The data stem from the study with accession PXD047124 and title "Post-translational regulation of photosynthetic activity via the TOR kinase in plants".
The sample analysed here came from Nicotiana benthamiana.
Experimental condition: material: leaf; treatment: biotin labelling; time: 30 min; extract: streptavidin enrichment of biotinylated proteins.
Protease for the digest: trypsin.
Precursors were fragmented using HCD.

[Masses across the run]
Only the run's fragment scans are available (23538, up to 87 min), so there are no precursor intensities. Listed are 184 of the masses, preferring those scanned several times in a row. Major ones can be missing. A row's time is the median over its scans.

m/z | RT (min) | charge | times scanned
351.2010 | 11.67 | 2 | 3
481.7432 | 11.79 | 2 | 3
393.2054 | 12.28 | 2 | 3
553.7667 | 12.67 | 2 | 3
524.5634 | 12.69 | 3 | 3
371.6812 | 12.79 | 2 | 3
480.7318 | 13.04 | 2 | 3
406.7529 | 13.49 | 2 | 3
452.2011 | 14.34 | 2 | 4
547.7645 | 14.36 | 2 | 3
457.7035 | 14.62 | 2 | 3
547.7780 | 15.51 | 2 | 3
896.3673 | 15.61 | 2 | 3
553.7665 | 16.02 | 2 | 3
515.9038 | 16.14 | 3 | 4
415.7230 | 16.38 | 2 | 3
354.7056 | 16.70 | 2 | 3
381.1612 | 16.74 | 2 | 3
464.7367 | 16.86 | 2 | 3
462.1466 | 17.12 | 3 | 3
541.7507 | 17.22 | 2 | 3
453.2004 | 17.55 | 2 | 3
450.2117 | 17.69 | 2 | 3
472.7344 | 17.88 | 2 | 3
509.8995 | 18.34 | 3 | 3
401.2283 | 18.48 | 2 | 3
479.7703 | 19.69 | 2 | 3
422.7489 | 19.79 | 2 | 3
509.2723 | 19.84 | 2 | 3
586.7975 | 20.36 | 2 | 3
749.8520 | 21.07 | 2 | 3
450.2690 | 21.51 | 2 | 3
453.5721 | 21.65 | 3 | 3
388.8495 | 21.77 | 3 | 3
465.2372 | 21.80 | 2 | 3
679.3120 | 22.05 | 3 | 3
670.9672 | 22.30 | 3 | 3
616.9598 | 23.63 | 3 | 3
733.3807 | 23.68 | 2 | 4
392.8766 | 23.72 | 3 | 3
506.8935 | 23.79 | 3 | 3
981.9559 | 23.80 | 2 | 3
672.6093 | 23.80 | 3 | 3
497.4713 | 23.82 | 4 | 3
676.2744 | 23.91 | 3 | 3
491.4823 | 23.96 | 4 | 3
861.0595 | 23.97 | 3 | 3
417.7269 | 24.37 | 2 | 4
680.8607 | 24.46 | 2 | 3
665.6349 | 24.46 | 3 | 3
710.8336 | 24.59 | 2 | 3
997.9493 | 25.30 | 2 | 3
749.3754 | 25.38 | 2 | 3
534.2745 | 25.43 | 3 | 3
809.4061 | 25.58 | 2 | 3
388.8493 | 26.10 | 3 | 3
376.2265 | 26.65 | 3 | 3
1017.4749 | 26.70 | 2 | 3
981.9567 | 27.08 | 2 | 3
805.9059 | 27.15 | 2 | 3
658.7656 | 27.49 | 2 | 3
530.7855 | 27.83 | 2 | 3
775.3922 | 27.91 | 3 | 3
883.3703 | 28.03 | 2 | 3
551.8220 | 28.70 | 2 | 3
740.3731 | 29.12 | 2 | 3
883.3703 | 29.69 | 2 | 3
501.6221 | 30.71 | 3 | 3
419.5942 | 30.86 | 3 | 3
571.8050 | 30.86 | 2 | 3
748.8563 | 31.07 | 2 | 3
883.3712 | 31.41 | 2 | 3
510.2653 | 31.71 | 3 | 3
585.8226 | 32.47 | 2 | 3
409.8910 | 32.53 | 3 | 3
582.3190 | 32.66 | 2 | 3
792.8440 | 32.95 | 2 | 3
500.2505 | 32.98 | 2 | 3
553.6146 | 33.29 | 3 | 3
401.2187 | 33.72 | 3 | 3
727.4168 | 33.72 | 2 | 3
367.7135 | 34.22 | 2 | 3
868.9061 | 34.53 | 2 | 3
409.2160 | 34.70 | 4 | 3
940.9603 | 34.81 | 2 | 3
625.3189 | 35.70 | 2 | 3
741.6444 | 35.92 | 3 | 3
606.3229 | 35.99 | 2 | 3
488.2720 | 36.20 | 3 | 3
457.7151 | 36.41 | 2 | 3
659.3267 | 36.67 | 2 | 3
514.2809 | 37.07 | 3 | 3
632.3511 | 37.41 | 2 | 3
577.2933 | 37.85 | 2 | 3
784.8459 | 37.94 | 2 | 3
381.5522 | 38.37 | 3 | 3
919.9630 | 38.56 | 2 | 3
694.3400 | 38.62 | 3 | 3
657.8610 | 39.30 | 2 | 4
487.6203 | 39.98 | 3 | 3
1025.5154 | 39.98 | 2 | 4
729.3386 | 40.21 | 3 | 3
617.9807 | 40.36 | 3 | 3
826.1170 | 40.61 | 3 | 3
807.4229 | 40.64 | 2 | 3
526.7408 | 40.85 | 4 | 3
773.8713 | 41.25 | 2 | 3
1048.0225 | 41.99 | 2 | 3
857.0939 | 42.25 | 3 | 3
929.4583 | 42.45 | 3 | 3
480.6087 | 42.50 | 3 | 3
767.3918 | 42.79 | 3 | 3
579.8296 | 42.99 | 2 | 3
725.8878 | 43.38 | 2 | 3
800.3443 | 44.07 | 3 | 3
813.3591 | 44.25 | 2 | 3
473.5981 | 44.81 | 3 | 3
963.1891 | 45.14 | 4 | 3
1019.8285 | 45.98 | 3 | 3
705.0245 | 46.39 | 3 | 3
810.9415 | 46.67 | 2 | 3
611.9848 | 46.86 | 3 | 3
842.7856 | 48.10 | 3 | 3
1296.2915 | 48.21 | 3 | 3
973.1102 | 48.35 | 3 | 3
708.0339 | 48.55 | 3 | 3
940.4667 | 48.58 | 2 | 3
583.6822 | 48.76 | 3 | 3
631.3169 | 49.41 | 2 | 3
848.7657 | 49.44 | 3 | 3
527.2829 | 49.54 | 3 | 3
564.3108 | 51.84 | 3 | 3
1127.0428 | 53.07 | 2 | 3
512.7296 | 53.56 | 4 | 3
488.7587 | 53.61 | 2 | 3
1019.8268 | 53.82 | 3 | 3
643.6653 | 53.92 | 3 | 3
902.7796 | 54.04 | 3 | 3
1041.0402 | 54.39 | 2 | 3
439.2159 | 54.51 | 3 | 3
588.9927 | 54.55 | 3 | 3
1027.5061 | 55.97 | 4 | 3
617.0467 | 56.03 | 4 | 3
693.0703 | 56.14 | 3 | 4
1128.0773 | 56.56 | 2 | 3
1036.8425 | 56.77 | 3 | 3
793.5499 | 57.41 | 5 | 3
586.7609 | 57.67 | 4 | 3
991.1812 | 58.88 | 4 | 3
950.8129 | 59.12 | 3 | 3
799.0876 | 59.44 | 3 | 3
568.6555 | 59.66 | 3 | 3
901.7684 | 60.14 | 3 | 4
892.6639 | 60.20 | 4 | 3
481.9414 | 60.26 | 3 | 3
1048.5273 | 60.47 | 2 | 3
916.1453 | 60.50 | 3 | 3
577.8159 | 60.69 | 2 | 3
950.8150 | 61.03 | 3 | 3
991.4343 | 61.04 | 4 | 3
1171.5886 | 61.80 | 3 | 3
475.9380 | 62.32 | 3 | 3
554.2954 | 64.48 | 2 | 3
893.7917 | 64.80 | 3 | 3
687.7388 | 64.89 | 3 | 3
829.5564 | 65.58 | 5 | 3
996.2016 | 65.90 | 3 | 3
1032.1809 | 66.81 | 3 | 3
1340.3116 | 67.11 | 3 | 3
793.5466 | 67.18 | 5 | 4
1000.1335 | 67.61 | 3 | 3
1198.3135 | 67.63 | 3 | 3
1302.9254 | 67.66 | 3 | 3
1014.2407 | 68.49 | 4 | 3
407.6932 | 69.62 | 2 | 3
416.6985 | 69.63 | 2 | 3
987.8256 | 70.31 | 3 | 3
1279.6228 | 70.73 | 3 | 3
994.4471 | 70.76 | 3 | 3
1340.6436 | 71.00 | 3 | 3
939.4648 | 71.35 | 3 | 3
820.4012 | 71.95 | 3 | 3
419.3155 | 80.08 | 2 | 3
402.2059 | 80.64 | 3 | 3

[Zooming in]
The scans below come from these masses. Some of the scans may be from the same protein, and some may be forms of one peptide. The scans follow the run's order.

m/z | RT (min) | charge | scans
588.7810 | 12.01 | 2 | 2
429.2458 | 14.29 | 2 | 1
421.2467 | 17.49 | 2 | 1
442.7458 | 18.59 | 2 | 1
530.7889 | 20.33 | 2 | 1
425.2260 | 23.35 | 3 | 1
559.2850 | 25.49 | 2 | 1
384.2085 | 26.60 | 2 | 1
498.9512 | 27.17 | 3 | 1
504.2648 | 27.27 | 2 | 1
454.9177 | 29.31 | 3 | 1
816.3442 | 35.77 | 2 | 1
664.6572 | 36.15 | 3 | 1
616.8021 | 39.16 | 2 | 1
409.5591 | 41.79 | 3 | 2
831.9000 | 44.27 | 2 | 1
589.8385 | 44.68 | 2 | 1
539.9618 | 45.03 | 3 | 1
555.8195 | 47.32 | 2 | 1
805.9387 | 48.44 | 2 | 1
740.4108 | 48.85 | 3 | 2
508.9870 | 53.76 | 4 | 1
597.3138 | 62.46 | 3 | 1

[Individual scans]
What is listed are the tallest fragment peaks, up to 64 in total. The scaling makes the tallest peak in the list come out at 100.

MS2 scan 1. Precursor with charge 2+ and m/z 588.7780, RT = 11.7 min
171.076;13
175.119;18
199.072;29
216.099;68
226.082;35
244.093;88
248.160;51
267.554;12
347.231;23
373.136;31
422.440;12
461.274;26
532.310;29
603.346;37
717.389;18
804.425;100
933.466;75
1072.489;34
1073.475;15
Best match: NEESNAANVTK
Reliability: 0.99
Source protein: N-alpha-acetyltransferase 15, NatA auxiliary subunit-like isoform X1 (LOC104228252, A0A1U7WKB3, Nicotiana sylvestris)
Labelled peaks: 248.160: y2 | 347.231: y3 | 461.274: y4 | 532.310: y5 | 603.346: y6 | 717.389: y7 | 804.425: y8 | 933.466: y9 | 244.093: b2 | 373.136: b3 | 226.082: b2-H2O | 216.099: a2

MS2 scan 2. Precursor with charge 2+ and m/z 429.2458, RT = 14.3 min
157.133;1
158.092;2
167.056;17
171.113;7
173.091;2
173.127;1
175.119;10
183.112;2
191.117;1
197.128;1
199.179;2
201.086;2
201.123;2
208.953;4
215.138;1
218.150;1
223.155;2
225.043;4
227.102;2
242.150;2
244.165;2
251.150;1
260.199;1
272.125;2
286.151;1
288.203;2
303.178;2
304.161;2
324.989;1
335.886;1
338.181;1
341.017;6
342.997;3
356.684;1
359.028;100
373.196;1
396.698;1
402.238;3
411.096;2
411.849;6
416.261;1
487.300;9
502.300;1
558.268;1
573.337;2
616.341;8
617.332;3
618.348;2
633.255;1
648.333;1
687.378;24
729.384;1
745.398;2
Best match: AVAEAIQR
Reliability: 0.99
Source protein: Chaperone protein ClpB3, chloroplastic (LOC104234577, A0A1U7X6J4, Nicotiana sylvestris)
Labelled peaks: 175.119: y1 | 303.178: y2 | 416.261: y3 | 487.300: y4 | 616.341: y5 | 687.378: y6 | 171.113: b2 | 242.150: b3 | 158.092: y1-NH3 | 286.151: y2-NH3 | 272.125: internal AEA

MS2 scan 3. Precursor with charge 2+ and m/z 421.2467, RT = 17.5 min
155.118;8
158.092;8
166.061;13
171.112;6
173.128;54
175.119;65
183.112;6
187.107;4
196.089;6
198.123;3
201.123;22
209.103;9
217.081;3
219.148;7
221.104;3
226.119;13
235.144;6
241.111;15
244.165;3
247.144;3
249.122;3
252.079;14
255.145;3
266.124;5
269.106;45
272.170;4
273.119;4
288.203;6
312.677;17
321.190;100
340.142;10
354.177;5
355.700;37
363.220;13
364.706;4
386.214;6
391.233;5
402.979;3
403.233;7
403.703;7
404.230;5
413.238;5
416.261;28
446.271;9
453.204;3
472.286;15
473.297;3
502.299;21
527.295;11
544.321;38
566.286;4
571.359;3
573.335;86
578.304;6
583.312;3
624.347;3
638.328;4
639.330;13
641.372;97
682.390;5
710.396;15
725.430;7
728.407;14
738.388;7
Best match: LSPQQLR
Reliability: 0.99
Source protein: sulfate adenylyltransferase (LOC107777973, A0A1S3YMZ4, Nicotiana tabacum)
Labelled peaks: 175.119: y1 | 288.203: y2 | 416.261: y3 | 544.321: y4 | 641.372: y5 | 321.190: y5++ | 728.407: y6 | 364.706: y6++ | 201.123: b2 | 158.092: y1-NH3 | 527.295: y4-NH3 | 624.347: y5-NH3 | 312.677: y5-NH3++ | 710.396: y6-H2O | 355.700: y6-H2O++ | 183.112: b2-H2O | 173.128: a2 | 198.123: internal PQ-CO | 226.119: internal PQ | 354.177: internal PQQ

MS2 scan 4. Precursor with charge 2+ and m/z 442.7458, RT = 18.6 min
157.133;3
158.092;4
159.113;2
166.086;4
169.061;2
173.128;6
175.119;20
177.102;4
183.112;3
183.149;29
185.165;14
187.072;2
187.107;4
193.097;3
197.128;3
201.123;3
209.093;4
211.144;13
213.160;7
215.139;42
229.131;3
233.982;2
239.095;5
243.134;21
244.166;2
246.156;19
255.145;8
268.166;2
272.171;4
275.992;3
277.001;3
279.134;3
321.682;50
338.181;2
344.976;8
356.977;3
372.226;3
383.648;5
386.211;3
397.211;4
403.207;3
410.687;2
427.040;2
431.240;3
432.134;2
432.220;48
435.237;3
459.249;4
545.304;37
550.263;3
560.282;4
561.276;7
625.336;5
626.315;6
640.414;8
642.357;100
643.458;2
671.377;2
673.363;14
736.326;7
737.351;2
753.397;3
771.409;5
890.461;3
Best match: IEPLGEAR
Reliability: 0.99
Source protein: Glyoxysomal fatty acid beta-oxidation multifunctional protein MFP-a (LOC104220198, A0A1U7VWJ8, Nicotiana sylvestris)
Labelled peaks: 175.119: y1 | 246.156: y2 | 432.220: y4 | 545.304: y5 | 642.357: y6 | 321.682: y6++ | 243.134: b2 | 158.092: y1-NH3 | 229.131: y2-NH3 | 625.336: y6-NH3 | 215.139: a2 | 169.061: internal GE-H2O | 183.149: internal PL-CO | 187.072: internal GE | 211.144: internal PL | 268.166: internal PLG | 397.211: internal EPLG

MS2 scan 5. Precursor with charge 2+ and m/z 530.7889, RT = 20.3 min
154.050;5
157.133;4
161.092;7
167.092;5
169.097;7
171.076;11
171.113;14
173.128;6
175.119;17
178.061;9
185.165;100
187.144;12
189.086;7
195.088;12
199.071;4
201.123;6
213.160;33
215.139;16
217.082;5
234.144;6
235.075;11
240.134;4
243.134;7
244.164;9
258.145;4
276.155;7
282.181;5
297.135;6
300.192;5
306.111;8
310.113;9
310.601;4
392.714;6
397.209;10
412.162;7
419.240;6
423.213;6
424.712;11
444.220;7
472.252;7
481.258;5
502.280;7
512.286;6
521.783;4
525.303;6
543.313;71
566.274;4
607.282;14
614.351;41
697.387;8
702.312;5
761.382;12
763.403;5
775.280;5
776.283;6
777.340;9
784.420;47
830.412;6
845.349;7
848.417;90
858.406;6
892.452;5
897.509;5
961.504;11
Best match: VLSM[Oxidation]APGLEK
Reliability: 0.99
Source protein: sulfate adenylyltransferase (LOC107777973, A0A1S3YMZ4, Nicotiana tabacum)
Labelled peaks: 276.155: y2 | 543.313: y5 | 614.351: y6 | 761.382: y7 | 848.417: y8 | 424.712: y8++ | 961.504: y9 | 481.258: y9++ | 213.160: b2 | 300.192: b3 | 258.145: y2-H2O | 525.303: y5-H2O | 697.387: y7-CH4SO | 784.420: y8-CH4SO | 830.412: y8-H2O | 392.714: y8-CH4SO++ | 897.509: y9-CH4SO | 472.252: y9-H2O++ | 282.181: b3-H2O | 185.165: a2 | 521.783: parent-H2O++ | 169.097: internal AP | 171.113: internal GL | 173.128: internal LS-CO | 201.123: internal LS | 215.139: internal LE-CO | 235.075: internal SM[Oxidation] | 243.134: internal LE | 306.111: internal SM[Oxidation]A | 397.209: internal PGLE

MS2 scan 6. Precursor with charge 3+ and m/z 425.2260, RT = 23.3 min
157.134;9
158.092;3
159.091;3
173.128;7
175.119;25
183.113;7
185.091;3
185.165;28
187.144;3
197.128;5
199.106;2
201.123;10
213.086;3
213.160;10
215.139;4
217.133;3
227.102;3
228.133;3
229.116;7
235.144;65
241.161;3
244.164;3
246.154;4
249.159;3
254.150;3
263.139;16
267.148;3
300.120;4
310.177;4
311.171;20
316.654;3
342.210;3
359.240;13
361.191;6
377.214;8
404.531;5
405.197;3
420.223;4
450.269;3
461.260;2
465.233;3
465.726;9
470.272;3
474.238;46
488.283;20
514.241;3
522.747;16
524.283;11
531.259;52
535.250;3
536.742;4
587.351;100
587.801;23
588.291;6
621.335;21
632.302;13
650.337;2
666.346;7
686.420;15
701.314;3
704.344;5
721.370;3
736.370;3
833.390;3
Best match: VLNPENEFRR
Reliability: 0.99
Source protein: a variant or close relative of Clathrin heavy chain (LOC104211205, A0A1U7UQZ7, Nicotiana sylvestris)
Labelled peaks: 175.119: y1 | 721.370: y5 | 361.191: y5++ | 474.238: y7++ | 531.259: y8++ | 587.801: y9++ | 213.160: b2 | 158.092: y1-NH3 | 461.260: y3-NH3 | 704.344: y5-NH3 | 833.390: y6-NH3 | 465.233: y7-H2O++ | 465.726: y7-NH3++ | 522.747: y8-NH3++ | 310.177: b3-NH3 | 185.165: a2

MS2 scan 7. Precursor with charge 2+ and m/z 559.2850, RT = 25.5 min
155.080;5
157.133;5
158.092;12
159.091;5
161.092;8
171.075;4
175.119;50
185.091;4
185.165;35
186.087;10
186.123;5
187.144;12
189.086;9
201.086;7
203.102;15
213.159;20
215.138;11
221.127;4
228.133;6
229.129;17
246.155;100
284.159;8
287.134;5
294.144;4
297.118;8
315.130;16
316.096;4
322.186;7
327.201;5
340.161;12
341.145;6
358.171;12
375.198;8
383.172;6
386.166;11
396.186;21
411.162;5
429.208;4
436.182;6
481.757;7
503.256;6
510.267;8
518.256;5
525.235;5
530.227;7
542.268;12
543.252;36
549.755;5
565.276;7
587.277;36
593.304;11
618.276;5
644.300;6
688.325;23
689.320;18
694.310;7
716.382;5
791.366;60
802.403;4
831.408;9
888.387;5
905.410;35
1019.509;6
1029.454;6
Against scan 6, this peptide measures about 156.10 Da lighter. Shared peaks include scan 6's b2 and y1. Moved by the same mass, divided by the ion's charge: scan 6's y5 to 565.276 (y4 here), y7++ to 396.186 (y6++ here).
Best match: VLNPENEFR
Reliability: 0.99
Source protein: a variant or close relative of Clathrin heavy chain (LOC104211205, A0A1U7UQZ7, Nicotiana sylvestris)
Labelled peaks: 175.119: y1 | 322.186: y2 | 565.276: y4 | 694.310: y5 | 791.366: y6 | 396.186: y6++ | 905.410: y7 | 213.159: b2 | 327.201: b3 | 158.092: y1-NH3 | 888.387: y7-NH3 | 185.165: a2 | 341.145: internal NPE

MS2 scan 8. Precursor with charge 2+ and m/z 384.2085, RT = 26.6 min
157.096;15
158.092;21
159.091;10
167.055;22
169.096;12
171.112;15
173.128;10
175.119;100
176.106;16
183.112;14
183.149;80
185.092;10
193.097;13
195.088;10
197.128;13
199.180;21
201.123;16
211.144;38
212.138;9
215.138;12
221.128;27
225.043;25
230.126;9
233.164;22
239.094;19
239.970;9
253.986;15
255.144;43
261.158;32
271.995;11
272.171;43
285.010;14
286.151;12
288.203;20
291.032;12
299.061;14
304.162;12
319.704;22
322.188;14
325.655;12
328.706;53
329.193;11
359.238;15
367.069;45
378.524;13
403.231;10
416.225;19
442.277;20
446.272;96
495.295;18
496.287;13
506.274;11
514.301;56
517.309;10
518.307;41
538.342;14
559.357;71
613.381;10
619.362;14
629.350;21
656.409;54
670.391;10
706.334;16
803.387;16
Best match: none found

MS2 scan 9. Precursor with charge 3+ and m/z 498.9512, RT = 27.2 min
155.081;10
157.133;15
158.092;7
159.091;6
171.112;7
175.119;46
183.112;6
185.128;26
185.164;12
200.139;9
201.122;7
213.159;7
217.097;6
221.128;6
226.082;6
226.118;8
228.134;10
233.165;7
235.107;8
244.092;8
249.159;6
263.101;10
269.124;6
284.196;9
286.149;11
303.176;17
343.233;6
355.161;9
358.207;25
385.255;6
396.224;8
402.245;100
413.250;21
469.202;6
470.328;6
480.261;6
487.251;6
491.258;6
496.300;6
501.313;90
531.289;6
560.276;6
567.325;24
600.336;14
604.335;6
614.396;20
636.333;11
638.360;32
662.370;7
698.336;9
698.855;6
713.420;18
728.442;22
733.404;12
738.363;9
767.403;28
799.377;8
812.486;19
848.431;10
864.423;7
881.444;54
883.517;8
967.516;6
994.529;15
Best match: KGNLPGAENLVVQR
Reliability: 0.99
Source protein: Clathrin heavy chain (LOC104211205, A0A1U7UQZ7, Nicotiana sylvestris)
Labelled peaks: 175.119: y1 | 303.176: y2 | 402.245: y3 | 501.313: y4 | 614.396: y5 | 728.442: y6 | 413.250: b4 | 567.325: b6 | 638.360: b7 | 767.403: b8 | 881.444: b9 | 994.529: b10 | 158.092: y1-NH3 | 286.149: y2-NH3 | 396.224: b4-NH3 | 864.423: b9-NH3 | 385.255: a4 | 155.081: internal PG | 185.164: internal LV-CO | 200.139: internal NL-CO | 213.159: internal LV | 226.082: internal EN-H2O | 226.118: internal PGA | 228.134: internal NL | 244.092: internal EN | 355.161: internal PGAE | 469.202: internal PGAEN

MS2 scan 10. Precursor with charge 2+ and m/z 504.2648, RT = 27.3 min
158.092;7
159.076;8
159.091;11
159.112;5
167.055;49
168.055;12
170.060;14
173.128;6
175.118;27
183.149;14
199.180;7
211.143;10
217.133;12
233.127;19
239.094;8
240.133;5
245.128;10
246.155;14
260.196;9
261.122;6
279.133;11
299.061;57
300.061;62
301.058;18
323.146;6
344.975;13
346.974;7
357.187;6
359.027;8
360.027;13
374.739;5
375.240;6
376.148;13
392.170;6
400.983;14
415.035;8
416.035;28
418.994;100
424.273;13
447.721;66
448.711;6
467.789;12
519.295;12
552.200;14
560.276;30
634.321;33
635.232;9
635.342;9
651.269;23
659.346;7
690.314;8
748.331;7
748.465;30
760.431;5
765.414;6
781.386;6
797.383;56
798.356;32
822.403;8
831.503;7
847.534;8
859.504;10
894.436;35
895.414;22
Best match: IPYDMQLK
Reliability: 0.99
Source protein: Cytochrome f (petA, Q3C1I8, Nicotiana sylvestris)
Labelled peaks: 260.196: y2 | 519.295: y4 | 634.321: y5 | 797.383: y6 | 894.436: y7 | 447.721: y7++ | 211.143: b2 | 748.331: b6 | 183.149: a2 | 376.148: internal PYD

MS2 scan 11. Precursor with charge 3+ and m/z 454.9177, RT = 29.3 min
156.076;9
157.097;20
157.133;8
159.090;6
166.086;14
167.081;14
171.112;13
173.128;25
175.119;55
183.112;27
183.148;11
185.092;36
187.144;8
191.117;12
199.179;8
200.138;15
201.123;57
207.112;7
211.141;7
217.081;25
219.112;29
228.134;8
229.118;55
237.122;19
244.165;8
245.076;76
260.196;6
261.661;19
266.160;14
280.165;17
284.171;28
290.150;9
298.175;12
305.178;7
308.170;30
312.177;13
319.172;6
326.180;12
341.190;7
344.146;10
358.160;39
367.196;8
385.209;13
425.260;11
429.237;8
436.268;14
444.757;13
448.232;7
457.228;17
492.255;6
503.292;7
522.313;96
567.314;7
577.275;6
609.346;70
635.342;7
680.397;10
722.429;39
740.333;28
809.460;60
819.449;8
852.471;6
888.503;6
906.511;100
Best match: IDEVPSLSPLHR
Reliability: 0.99
Source protein: ABC-type xenobiotic transporter (LOC104210647, A0A1U7V817, Nicotiana sylvestris)
Labelled peaks: 175.119: y1 | 312.177: y2 | 425.260: y3 | 522.313: y4 | 261.661: y4++ | 609.346: y5 | 305.178: y5++ | 722.429: y6 | 809.460: y7 | 906.511: y8 | 503.292: y9++ | 229.118: b2 | 358.160: b3 | 457.228: b4 | 888.503: y8-H2O | 444.757: y8-H2O++ | 201.123: a2 | 429.237: a4 | 157.097: internal PS-CO | 167.081: internal PS-H2O | 183.148: internal PL-CO | 185.092: internal PS | 211.141: internal PL | 217.081: internal DE-CO | 245.076: internal DE | 280.165: internal PSL-H2O | 298.175: internal PSL | 344.146: internal DEV | 385.209: internal PSLS

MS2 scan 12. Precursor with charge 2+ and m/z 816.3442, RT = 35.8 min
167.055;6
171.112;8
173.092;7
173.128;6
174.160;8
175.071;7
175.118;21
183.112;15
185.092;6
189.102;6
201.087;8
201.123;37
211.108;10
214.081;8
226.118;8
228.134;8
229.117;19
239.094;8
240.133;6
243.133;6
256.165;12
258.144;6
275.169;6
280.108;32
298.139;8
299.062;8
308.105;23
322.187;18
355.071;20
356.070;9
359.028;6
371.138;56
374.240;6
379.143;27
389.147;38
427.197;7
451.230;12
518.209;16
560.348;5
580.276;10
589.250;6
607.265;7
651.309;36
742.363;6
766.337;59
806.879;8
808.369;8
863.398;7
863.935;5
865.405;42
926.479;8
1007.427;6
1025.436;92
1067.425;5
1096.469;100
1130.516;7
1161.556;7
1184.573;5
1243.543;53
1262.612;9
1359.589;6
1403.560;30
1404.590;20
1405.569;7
Best match: EVC[Carbamidomethyl]FAC[Carbamidomethyl]VDAEEFR
Reliability: 0.99
Source protein: Clathrin heavy chain (LOC104211205, A0A1U7UQZ7, Nicotiana sylvestris)
Labelled peaks: 175.118: y1 | 322.187: y2 | 451.230: y3 | 580.276: y4 | 651.309: y5 | 766.337: y6 | 865.405: y7 | 1025.436: y8 | 1096.469: y9 | 1243.543: y10 | 1403.560: y11 | 229.117: b2 | 389.147: b3 | 1007.427: y8-H2O | 211.108: b2-H2O | 371.138: b3-H2O | 518.209: b4-H2O | 589.250: b5-H2O | 201.123: a2 | 173.092: internal AE-CO | 201.087: internal AE | 308.105: internal C[Carbamidomethyl]F | 379.143: internal C[Carbamidomethyl]FA

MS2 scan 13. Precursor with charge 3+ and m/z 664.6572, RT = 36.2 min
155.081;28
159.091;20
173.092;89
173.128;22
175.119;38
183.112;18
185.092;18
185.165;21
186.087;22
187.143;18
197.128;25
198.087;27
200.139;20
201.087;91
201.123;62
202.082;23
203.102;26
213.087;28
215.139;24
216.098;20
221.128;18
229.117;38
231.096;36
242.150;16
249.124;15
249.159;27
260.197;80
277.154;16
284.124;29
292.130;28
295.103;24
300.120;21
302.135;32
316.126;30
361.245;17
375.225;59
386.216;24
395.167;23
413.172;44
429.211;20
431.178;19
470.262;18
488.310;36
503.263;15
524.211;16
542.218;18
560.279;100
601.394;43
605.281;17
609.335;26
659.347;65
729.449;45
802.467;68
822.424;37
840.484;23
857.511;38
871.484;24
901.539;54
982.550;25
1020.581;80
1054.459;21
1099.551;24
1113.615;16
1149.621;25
Best match: none found

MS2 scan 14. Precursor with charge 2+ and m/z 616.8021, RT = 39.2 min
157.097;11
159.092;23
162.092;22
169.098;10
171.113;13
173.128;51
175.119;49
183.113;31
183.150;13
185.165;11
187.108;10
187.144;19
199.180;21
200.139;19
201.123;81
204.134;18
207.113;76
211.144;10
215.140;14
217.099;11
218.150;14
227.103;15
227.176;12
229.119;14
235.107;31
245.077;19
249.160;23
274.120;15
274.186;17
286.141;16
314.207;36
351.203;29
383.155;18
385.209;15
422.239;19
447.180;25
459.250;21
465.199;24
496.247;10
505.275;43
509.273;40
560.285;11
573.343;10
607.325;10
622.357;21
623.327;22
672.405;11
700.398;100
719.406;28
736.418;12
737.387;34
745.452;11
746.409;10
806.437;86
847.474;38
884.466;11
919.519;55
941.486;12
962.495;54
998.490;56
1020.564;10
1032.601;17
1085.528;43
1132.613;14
Best match: FSGGFDISAFGK
Reliability: 0.99
Source protein: Glyoxysomal fatty acid beta-oxidation multifunctional protein MFP-a (LOC104220198, A0A1U7VWJ8, Nicotiana sylvestris)
Labelled peaks: 204.134: y2 | 351.203: y3 | 422.239: y4 | 509.273: y5 | 622.357: y6 | 737.387: y7 | 884.466: y8 | 941.486: y9 | 998.490: y10 | 1085.528: y11 | 235.107: b2 | 187.108: y2-NH3 | 217.099: b2-H2O | 274.120: b3-H2O | 207.113: a2
Probable second peptide in the scan: VGIDFPSIEVR, 2+, precursor 616.34. Ions: 157.097: b2 | 175.119: y1 | 274.186: y2 | 385.209: b4 | 700.398: y6 | 847.474: y7 | 962.495: y8

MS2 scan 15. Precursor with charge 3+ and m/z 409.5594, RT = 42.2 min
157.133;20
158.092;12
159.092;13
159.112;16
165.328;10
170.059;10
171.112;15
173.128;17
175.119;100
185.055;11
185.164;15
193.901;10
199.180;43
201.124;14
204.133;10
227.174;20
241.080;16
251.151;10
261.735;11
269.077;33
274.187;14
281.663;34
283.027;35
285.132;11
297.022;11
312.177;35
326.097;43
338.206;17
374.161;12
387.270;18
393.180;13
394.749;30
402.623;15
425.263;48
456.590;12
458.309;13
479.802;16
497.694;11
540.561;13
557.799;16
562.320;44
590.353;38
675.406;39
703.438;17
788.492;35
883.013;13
Best match: unidentified

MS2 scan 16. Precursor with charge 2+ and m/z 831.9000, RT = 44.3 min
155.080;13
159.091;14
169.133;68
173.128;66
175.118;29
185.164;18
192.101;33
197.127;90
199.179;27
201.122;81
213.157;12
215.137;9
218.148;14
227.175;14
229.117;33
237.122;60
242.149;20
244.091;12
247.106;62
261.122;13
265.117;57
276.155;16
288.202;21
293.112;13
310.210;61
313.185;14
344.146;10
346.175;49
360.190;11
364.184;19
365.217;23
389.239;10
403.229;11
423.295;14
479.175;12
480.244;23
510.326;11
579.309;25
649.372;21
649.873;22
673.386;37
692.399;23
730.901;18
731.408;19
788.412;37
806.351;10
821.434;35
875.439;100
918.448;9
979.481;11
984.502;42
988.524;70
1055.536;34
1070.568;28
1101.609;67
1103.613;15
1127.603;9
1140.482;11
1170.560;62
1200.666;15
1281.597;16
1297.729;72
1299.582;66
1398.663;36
Best match: YTVEDAYEIVDFAK
Reliability: 0.99
Source protein: Beta-hexosaminidase (LOC104237406, A0A1U7XSL7, Nicotiana sylvestris)
Labelled peaks: 218.148: y2 | 365.217: y3 | 480.244: y4 | 579.309: y5 | 692.399: y6 | 821.434: y7 | 984.502: y8 | 1055.536: y9 | 1170.560: y10 | 1398.663: y12 | 265.117: b2 | 364.184: b3 | 201.122: y2-NH3 | 1281.597: y11-H2O | 247.106: b2-H2O | 346.175: b3-H2O | 237.122: a2 | 344.146: internal VED | 479.175: internal EDAY

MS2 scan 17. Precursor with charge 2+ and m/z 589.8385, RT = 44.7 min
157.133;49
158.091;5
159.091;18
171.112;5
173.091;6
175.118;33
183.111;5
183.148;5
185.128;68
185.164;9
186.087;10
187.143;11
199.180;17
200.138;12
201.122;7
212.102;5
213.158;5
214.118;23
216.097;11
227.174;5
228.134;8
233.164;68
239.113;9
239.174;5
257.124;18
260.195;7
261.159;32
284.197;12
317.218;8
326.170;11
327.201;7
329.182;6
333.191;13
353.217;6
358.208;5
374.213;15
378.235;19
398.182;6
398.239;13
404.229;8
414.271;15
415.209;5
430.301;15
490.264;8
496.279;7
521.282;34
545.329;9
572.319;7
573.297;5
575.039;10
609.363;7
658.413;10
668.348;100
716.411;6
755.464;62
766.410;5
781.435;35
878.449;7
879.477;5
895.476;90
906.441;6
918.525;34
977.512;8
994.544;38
Best match: ALVNIFFAQR
Reliability: 0.99
Source protein: Glyoxysomal fatty acid beta-oxidation multifunctional protein MFP-a (LOC104220198, A0A1U7VWJ8, Nicotiana sylvestris)
Labelled peaks: 175.118: y1 | 374.213: y3 | 521.282: y4 | 668.348: y5 | 781.435: y6 | 895.476: y7 | 994.544: y8 | 185.128: b2 | 284.197: b3 | 398.239: b4 | 158.091: y1-NH3 | 878.449: y7-NH3 | 977.512: y8-NH3 | 157.133: a2 | 185.164: internal LV-CO | 200.138: internal NI-CO | 213.158: internal LV | 214.118: internal VN | 228.134: internal NI | 233.164: internal IF-CO | 261.159: internal IF | 327.201: internal LVN

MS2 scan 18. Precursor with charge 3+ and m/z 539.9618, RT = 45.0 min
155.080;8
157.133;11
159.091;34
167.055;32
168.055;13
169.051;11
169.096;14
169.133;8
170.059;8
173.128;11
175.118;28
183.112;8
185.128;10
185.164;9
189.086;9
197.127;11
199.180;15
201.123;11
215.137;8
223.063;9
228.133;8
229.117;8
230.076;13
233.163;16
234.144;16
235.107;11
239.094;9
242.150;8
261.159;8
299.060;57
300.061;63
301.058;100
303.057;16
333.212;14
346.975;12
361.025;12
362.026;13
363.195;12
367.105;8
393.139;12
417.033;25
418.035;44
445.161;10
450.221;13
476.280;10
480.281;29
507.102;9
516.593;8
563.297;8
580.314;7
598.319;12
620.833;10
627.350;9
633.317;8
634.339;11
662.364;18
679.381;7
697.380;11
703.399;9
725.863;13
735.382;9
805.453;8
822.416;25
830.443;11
Best match: QLIDQVVSTALSESK
Reliability: 0.90
Source protein: a variant or close relative of Clathrin heavy chain (LOC104211205, A0A1U7UQZ7, Nicotiana sylvestris)
Labelled peaks: 234.144: y2 | 450.221: y4 | 563.297: y5 | 634.339: y6 | 735.382: y7 | 822.416: y8 | 242.150: b2 | 598.319: b5 | 697.380: b6 | 580.314: b5-H2O | 679.381: b6-H2O

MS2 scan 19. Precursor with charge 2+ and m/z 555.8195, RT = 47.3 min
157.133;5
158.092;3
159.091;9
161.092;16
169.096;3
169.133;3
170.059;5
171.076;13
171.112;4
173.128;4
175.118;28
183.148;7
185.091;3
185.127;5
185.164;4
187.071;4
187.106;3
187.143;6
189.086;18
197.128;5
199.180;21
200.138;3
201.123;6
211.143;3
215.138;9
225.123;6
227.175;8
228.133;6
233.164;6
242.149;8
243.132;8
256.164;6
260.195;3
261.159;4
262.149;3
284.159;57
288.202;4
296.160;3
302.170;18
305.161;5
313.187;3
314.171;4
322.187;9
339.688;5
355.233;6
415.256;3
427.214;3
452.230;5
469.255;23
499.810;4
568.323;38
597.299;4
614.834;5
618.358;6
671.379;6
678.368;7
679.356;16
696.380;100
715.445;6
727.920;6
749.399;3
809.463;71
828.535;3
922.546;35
Best match: STLIQVFFR
Reliability: 0.99
Source protein: ABC-type xenobiotic transporter (LOC104210647, A0A1U7V817, Nicotiana sylvestris)
Labelled peaks: 175.118: y1 | 322.187: y2 | 469.255: y3 | 568.323: y4 | 696.380: y5 | 809.463: y6 | 922.546: y7 | 189.086: b2 | 302.170: b3 | 415.256: b4 | 158.092: y1-NH3 | 305.161: y2-NH3 | 452.230: y3-NH3 | 679.356: y5-NH3 | 171.076: b2-H2O | 284.159: b3-H2O | 161.092: a2 | 187.143: internal TL-CO | 197.128: internal TL-H2O | 199.180: internal LI-CO | 200.138: internal QV-CO | 215.138: internal TL | 227.175: internal LI | 228.133: internal QV | 242.149: internal IQ | 355.233: internal LIQ

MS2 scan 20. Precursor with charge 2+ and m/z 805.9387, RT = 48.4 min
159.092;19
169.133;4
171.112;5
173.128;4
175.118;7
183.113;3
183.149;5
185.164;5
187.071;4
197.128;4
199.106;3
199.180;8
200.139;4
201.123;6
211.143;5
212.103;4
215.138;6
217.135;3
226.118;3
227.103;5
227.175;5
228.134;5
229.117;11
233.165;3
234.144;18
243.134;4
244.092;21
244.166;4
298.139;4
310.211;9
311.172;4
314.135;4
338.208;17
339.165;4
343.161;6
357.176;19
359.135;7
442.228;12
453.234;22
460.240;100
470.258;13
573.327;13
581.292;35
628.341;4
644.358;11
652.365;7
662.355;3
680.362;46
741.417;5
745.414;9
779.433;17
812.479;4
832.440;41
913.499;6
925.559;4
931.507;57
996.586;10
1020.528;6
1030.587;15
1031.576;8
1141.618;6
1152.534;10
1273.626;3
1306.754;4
Best match: [Gln->pyro-Glu]-QLIDQVVSTALPESK
Reliability: 0.99
Source protein: Clathrin heavy chain (LOC104211205, A0A1U7UQZ7, Nicotiana sylvestris)
Labelled peaks: 234.144: y2 | 460.240: y4 | 573.327: y5 | 644.358: y6 | 745.414: y7 | 832.440: y8 | 931.507: y9 | 1030.587: y10 | 338.208: b3 | 453.234: b4 | 581.292: b5 | 680.362: b6 | 779.433: b7 | 442.228: y4-H2O | 913.499: y9-H2O | 1141.618: y11-NH3 | 741.417: y14-H2O++ | 662.355: b6-H2O | 1020.528: b10-H2O | 197.128: a2 | 310.211: a3 | 652.365: a6 | 183.149: internal LP-CO | 199.106: internal PE-CO | 199.180: internal LI-CO | 200.139: internal QV-CO | 201.123: internal ID-CO | 211.143: internal LP | 227.103: internal PE | 227.175: internal LI | 228.134: internal QV | 229.117: internal ID | 244.092: internal DQ | 314.135: internal PES | 343.161: internal DQV | 357.176: internal IDQ | 470.258: internal LIDQ

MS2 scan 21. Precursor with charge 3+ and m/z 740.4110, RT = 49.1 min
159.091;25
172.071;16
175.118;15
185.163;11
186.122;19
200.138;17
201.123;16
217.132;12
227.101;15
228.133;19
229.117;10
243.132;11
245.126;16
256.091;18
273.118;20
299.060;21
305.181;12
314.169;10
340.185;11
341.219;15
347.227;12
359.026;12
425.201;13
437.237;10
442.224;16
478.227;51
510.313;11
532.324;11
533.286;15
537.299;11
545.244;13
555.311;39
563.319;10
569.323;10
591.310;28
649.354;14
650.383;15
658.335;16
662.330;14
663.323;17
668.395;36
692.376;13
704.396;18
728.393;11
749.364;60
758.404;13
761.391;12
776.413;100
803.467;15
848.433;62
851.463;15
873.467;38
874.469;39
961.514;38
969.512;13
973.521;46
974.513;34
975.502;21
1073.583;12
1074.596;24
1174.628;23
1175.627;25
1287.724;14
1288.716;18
Best match: QVVDIIPPGPELLVSEGESIK
Reliability: 0.99
Source protein: Cytochrome f (petA, Q3C1I8, Nicotiana sylvestris)
Labelled peaks: 347.227: y3 | 533.286: y5 | 662.330: y6 | 749.364: y7 | 848.433: y8 | 961.514: y9 | 1074.596: y10 | 776.413: y15++ | 228.133: b2 | 442.224: b4 | 555.311: b5 | 668.395: b6 | 425.201: b4-NH3 | 537.299: b5-H2O | 650.383: b6-H2O | 200.138: a2 | 314.169: internal VVD | 340.185: internal PEL | 478.227: internal PPGPE | 591.310: internal PPGPEL

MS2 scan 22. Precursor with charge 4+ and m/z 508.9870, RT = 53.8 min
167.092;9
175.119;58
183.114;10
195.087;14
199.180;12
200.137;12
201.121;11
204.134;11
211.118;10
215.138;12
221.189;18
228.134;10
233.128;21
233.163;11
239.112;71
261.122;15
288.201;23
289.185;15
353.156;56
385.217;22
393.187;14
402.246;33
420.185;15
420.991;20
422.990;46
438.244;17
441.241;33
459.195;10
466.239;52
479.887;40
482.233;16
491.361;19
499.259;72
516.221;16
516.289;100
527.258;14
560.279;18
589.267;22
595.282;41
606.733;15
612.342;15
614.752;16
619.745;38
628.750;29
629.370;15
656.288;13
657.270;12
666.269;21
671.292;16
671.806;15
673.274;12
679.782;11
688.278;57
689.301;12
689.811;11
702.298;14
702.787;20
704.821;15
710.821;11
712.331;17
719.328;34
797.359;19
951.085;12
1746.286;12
Best match: no peptide assigned

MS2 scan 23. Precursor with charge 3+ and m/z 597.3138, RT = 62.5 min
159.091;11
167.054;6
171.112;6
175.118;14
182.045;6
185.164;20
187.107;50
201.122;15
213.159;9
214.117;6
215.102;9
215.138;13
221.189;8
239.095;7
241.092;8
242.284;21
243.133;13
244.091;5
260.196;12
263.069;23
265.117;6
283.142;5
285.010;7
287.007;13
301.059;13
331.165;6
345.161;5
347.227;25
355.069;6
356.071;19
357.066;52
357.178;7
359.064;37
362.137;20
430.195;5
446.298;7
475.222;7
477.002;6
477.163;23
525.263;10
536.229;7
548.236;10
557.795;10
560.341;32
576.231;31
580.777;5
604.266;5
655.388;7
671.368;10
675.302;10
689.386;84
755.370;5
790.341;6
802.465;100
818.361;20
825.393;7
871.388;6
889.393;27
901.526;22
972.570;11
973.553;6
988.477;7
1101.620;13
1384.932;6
Best match: DVDM[Oxidation]VIEAVIENVSLK
Reliability: 0.99
Source protein: Glyoxysomal fatty acid beta-oxidation multifunctional protein MFP-a (LOC104220198, A0A1U7VWJ8, Nicotiana sylvestris)
Labelled peaks: 260.196: y2 | 347.227: y3 | 446.298: y4 | 560.341: y5 | 689.386: y6 | 802.465: y7 | 901.526: y8 | 972.570: y9 | 1101.620: y10 | 215.102: b2 | 477.163: b4 | 576.231: b5 | 818.361: b7 | 889.393: b8 | 988.477: b9 | 215.138: y4-NH3++ | 671.368: y6-H2O | 825.393: b8-CH4SO | 871.388: b8-H2O | 187.107: a2 | 548.236: a5 | 171.112: internal AV | 185.164: internal VI-CO | 201.122: internal SL | 213.159: internal VI | 214.117: internal NV | 243.133: internal IE | 244.091: internal EN | 263.069: internal DM[Oxidation] | 357.178: internal IEN | 362.137: internal VDM[Oxidation] | 430.195: internal ENVS | 475.222: internal DM[Oxidation]VI

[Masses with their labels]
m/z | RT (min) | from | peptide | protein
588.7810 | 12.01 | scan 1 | NEESNAANVTK | N-alpha-acetyltransferase 15, NatA auxiliary subunit-like isoform X1 (A0A1U7WKB3)
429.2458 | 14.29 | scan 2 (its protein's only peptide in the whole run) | AVAEAIQR | Chaperone protein ClpB3, chloroplastic (A0A1U7X6J4) (rests on one peptide)
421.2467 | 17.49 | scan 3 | LSPQQLR | sulfate adenylyltransferase (A0A1S3YMZ4)
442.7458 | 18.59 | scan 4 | IEPLGEAR | Glyoxysomal fatty acid beta-oxidation multifunctional protein MFP-a (A0A1U7VWJ8)
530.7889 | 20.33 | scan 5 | VLSM[Oxidation]APGLEK | sulfate adenylyltransferase (A0A1S3YMZ4)
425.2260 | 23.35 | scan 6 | VLNPENEFRR | a variant or close relative of Clathrin heavy chain (A0A1U7UQZ7)
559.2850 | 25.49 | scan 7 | VLNPENEFR | a variant or close relative of Clathrin heavy chain (A0A1U7UQZ7)
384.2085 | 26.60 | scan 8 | unknown | -
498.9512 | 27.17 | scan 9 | KGNLPGAENLVVQR | Clathrin heavy chain (A0A1U7UQZ7)
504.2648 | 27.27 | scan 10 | IPYDMQLK | petA
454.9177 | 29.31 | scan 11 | IDEVPSLSPLHR | ABC-type xenobiotic transporter (A0A1U7V817)
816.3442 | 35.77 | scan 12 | EVC[Carbamidomethyl]FAC[Carbamidomethyl]VDAEEFR | Clathrin heavy chain (A0A1U7UQZ7)
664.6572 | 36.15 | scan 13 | unknown | -
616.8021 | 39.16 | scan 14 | FSGGFDISAFGK | Glyoxysomal fatty acid beta-oxidation multifunctional protein MFP-a (A0A1U7VWJ8)
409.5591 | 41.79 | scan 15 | unknown | -
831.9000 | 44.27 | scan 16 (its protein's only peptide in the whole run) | YTVEDAYEIVDFAK | Beta-hexosaminidase (A0A1U7XSL7) (rests on one peptide)
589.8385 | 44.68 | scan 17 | ALVNIFFAQR | Glyoxysomal fatty acid beta-oxidation multifunctional protein MFP-a (A0A1U7VWJ8)
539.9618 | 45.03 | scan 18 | QLIDQVVSTALSESK | a variant or close relative of Clathrin heavy chain (A0A1U7UQZ7)
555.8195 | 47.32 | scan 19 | STLIQVFFR | ABC-type xenobiotic transporter (A0A1U7V817)
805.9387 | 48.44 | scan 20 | [Gln->pyro-Glu]-QLIDQVVSTALPESK | Clathrin heavy chain (A0A1U7UQZ7)
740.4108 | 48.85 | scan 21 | QVVDIIPPGPELLVSEGESIK | petA
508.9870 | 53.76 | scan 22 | unknown | -
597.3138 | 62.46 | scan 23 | DVDM[Oxidation]VIEAVIENVSLK | Glyoxysomal fatty acid beta-oxidation multifunctional protein MFP-a (A0A1U7VWJ8)

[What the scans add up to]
- Scans 3 and 5: 2 peptides of sulfate adenylyltransferase (LOC107777973, A0A1S3YMZ4, Nicotiana tabacum). These scans cover residues 250-256 and 397-406 of its 488 residues.
- Scans 4, 14, 17 and 23: 4 peptides of Glyoxysomal fatty acid beta-oxidation multifunctional protein MFP-a (LOC104220198, A0A1U7VWJ8, Nicotiana sylvestris). These scans cover residues 64-75, 221-228, 285-294 and 391-406 of its 725 residues.
- Scans 6, 7, 9, 12, 18 and 20: 6 peptides of Clathrin heavy chain (LOC104211205, A0A1U7UQZ7, Nicotiana sylvestris) or of its close relatives.
- Scans 10 and 21: 2 peptides of Cytochrome f (petA, Q3C1I8, Nicotiana sylvestris). These scans cover residues 86-93 and 237-257 of its 320 residues.
- Scans 11 and 19: 2 peptides of ABC-type xenobiotic transporter (LOC104210647, A0A1U7V817, Nicotiana sylvestris). These scans cover residues 291-302 and 1313-1321 of its 1514 residues.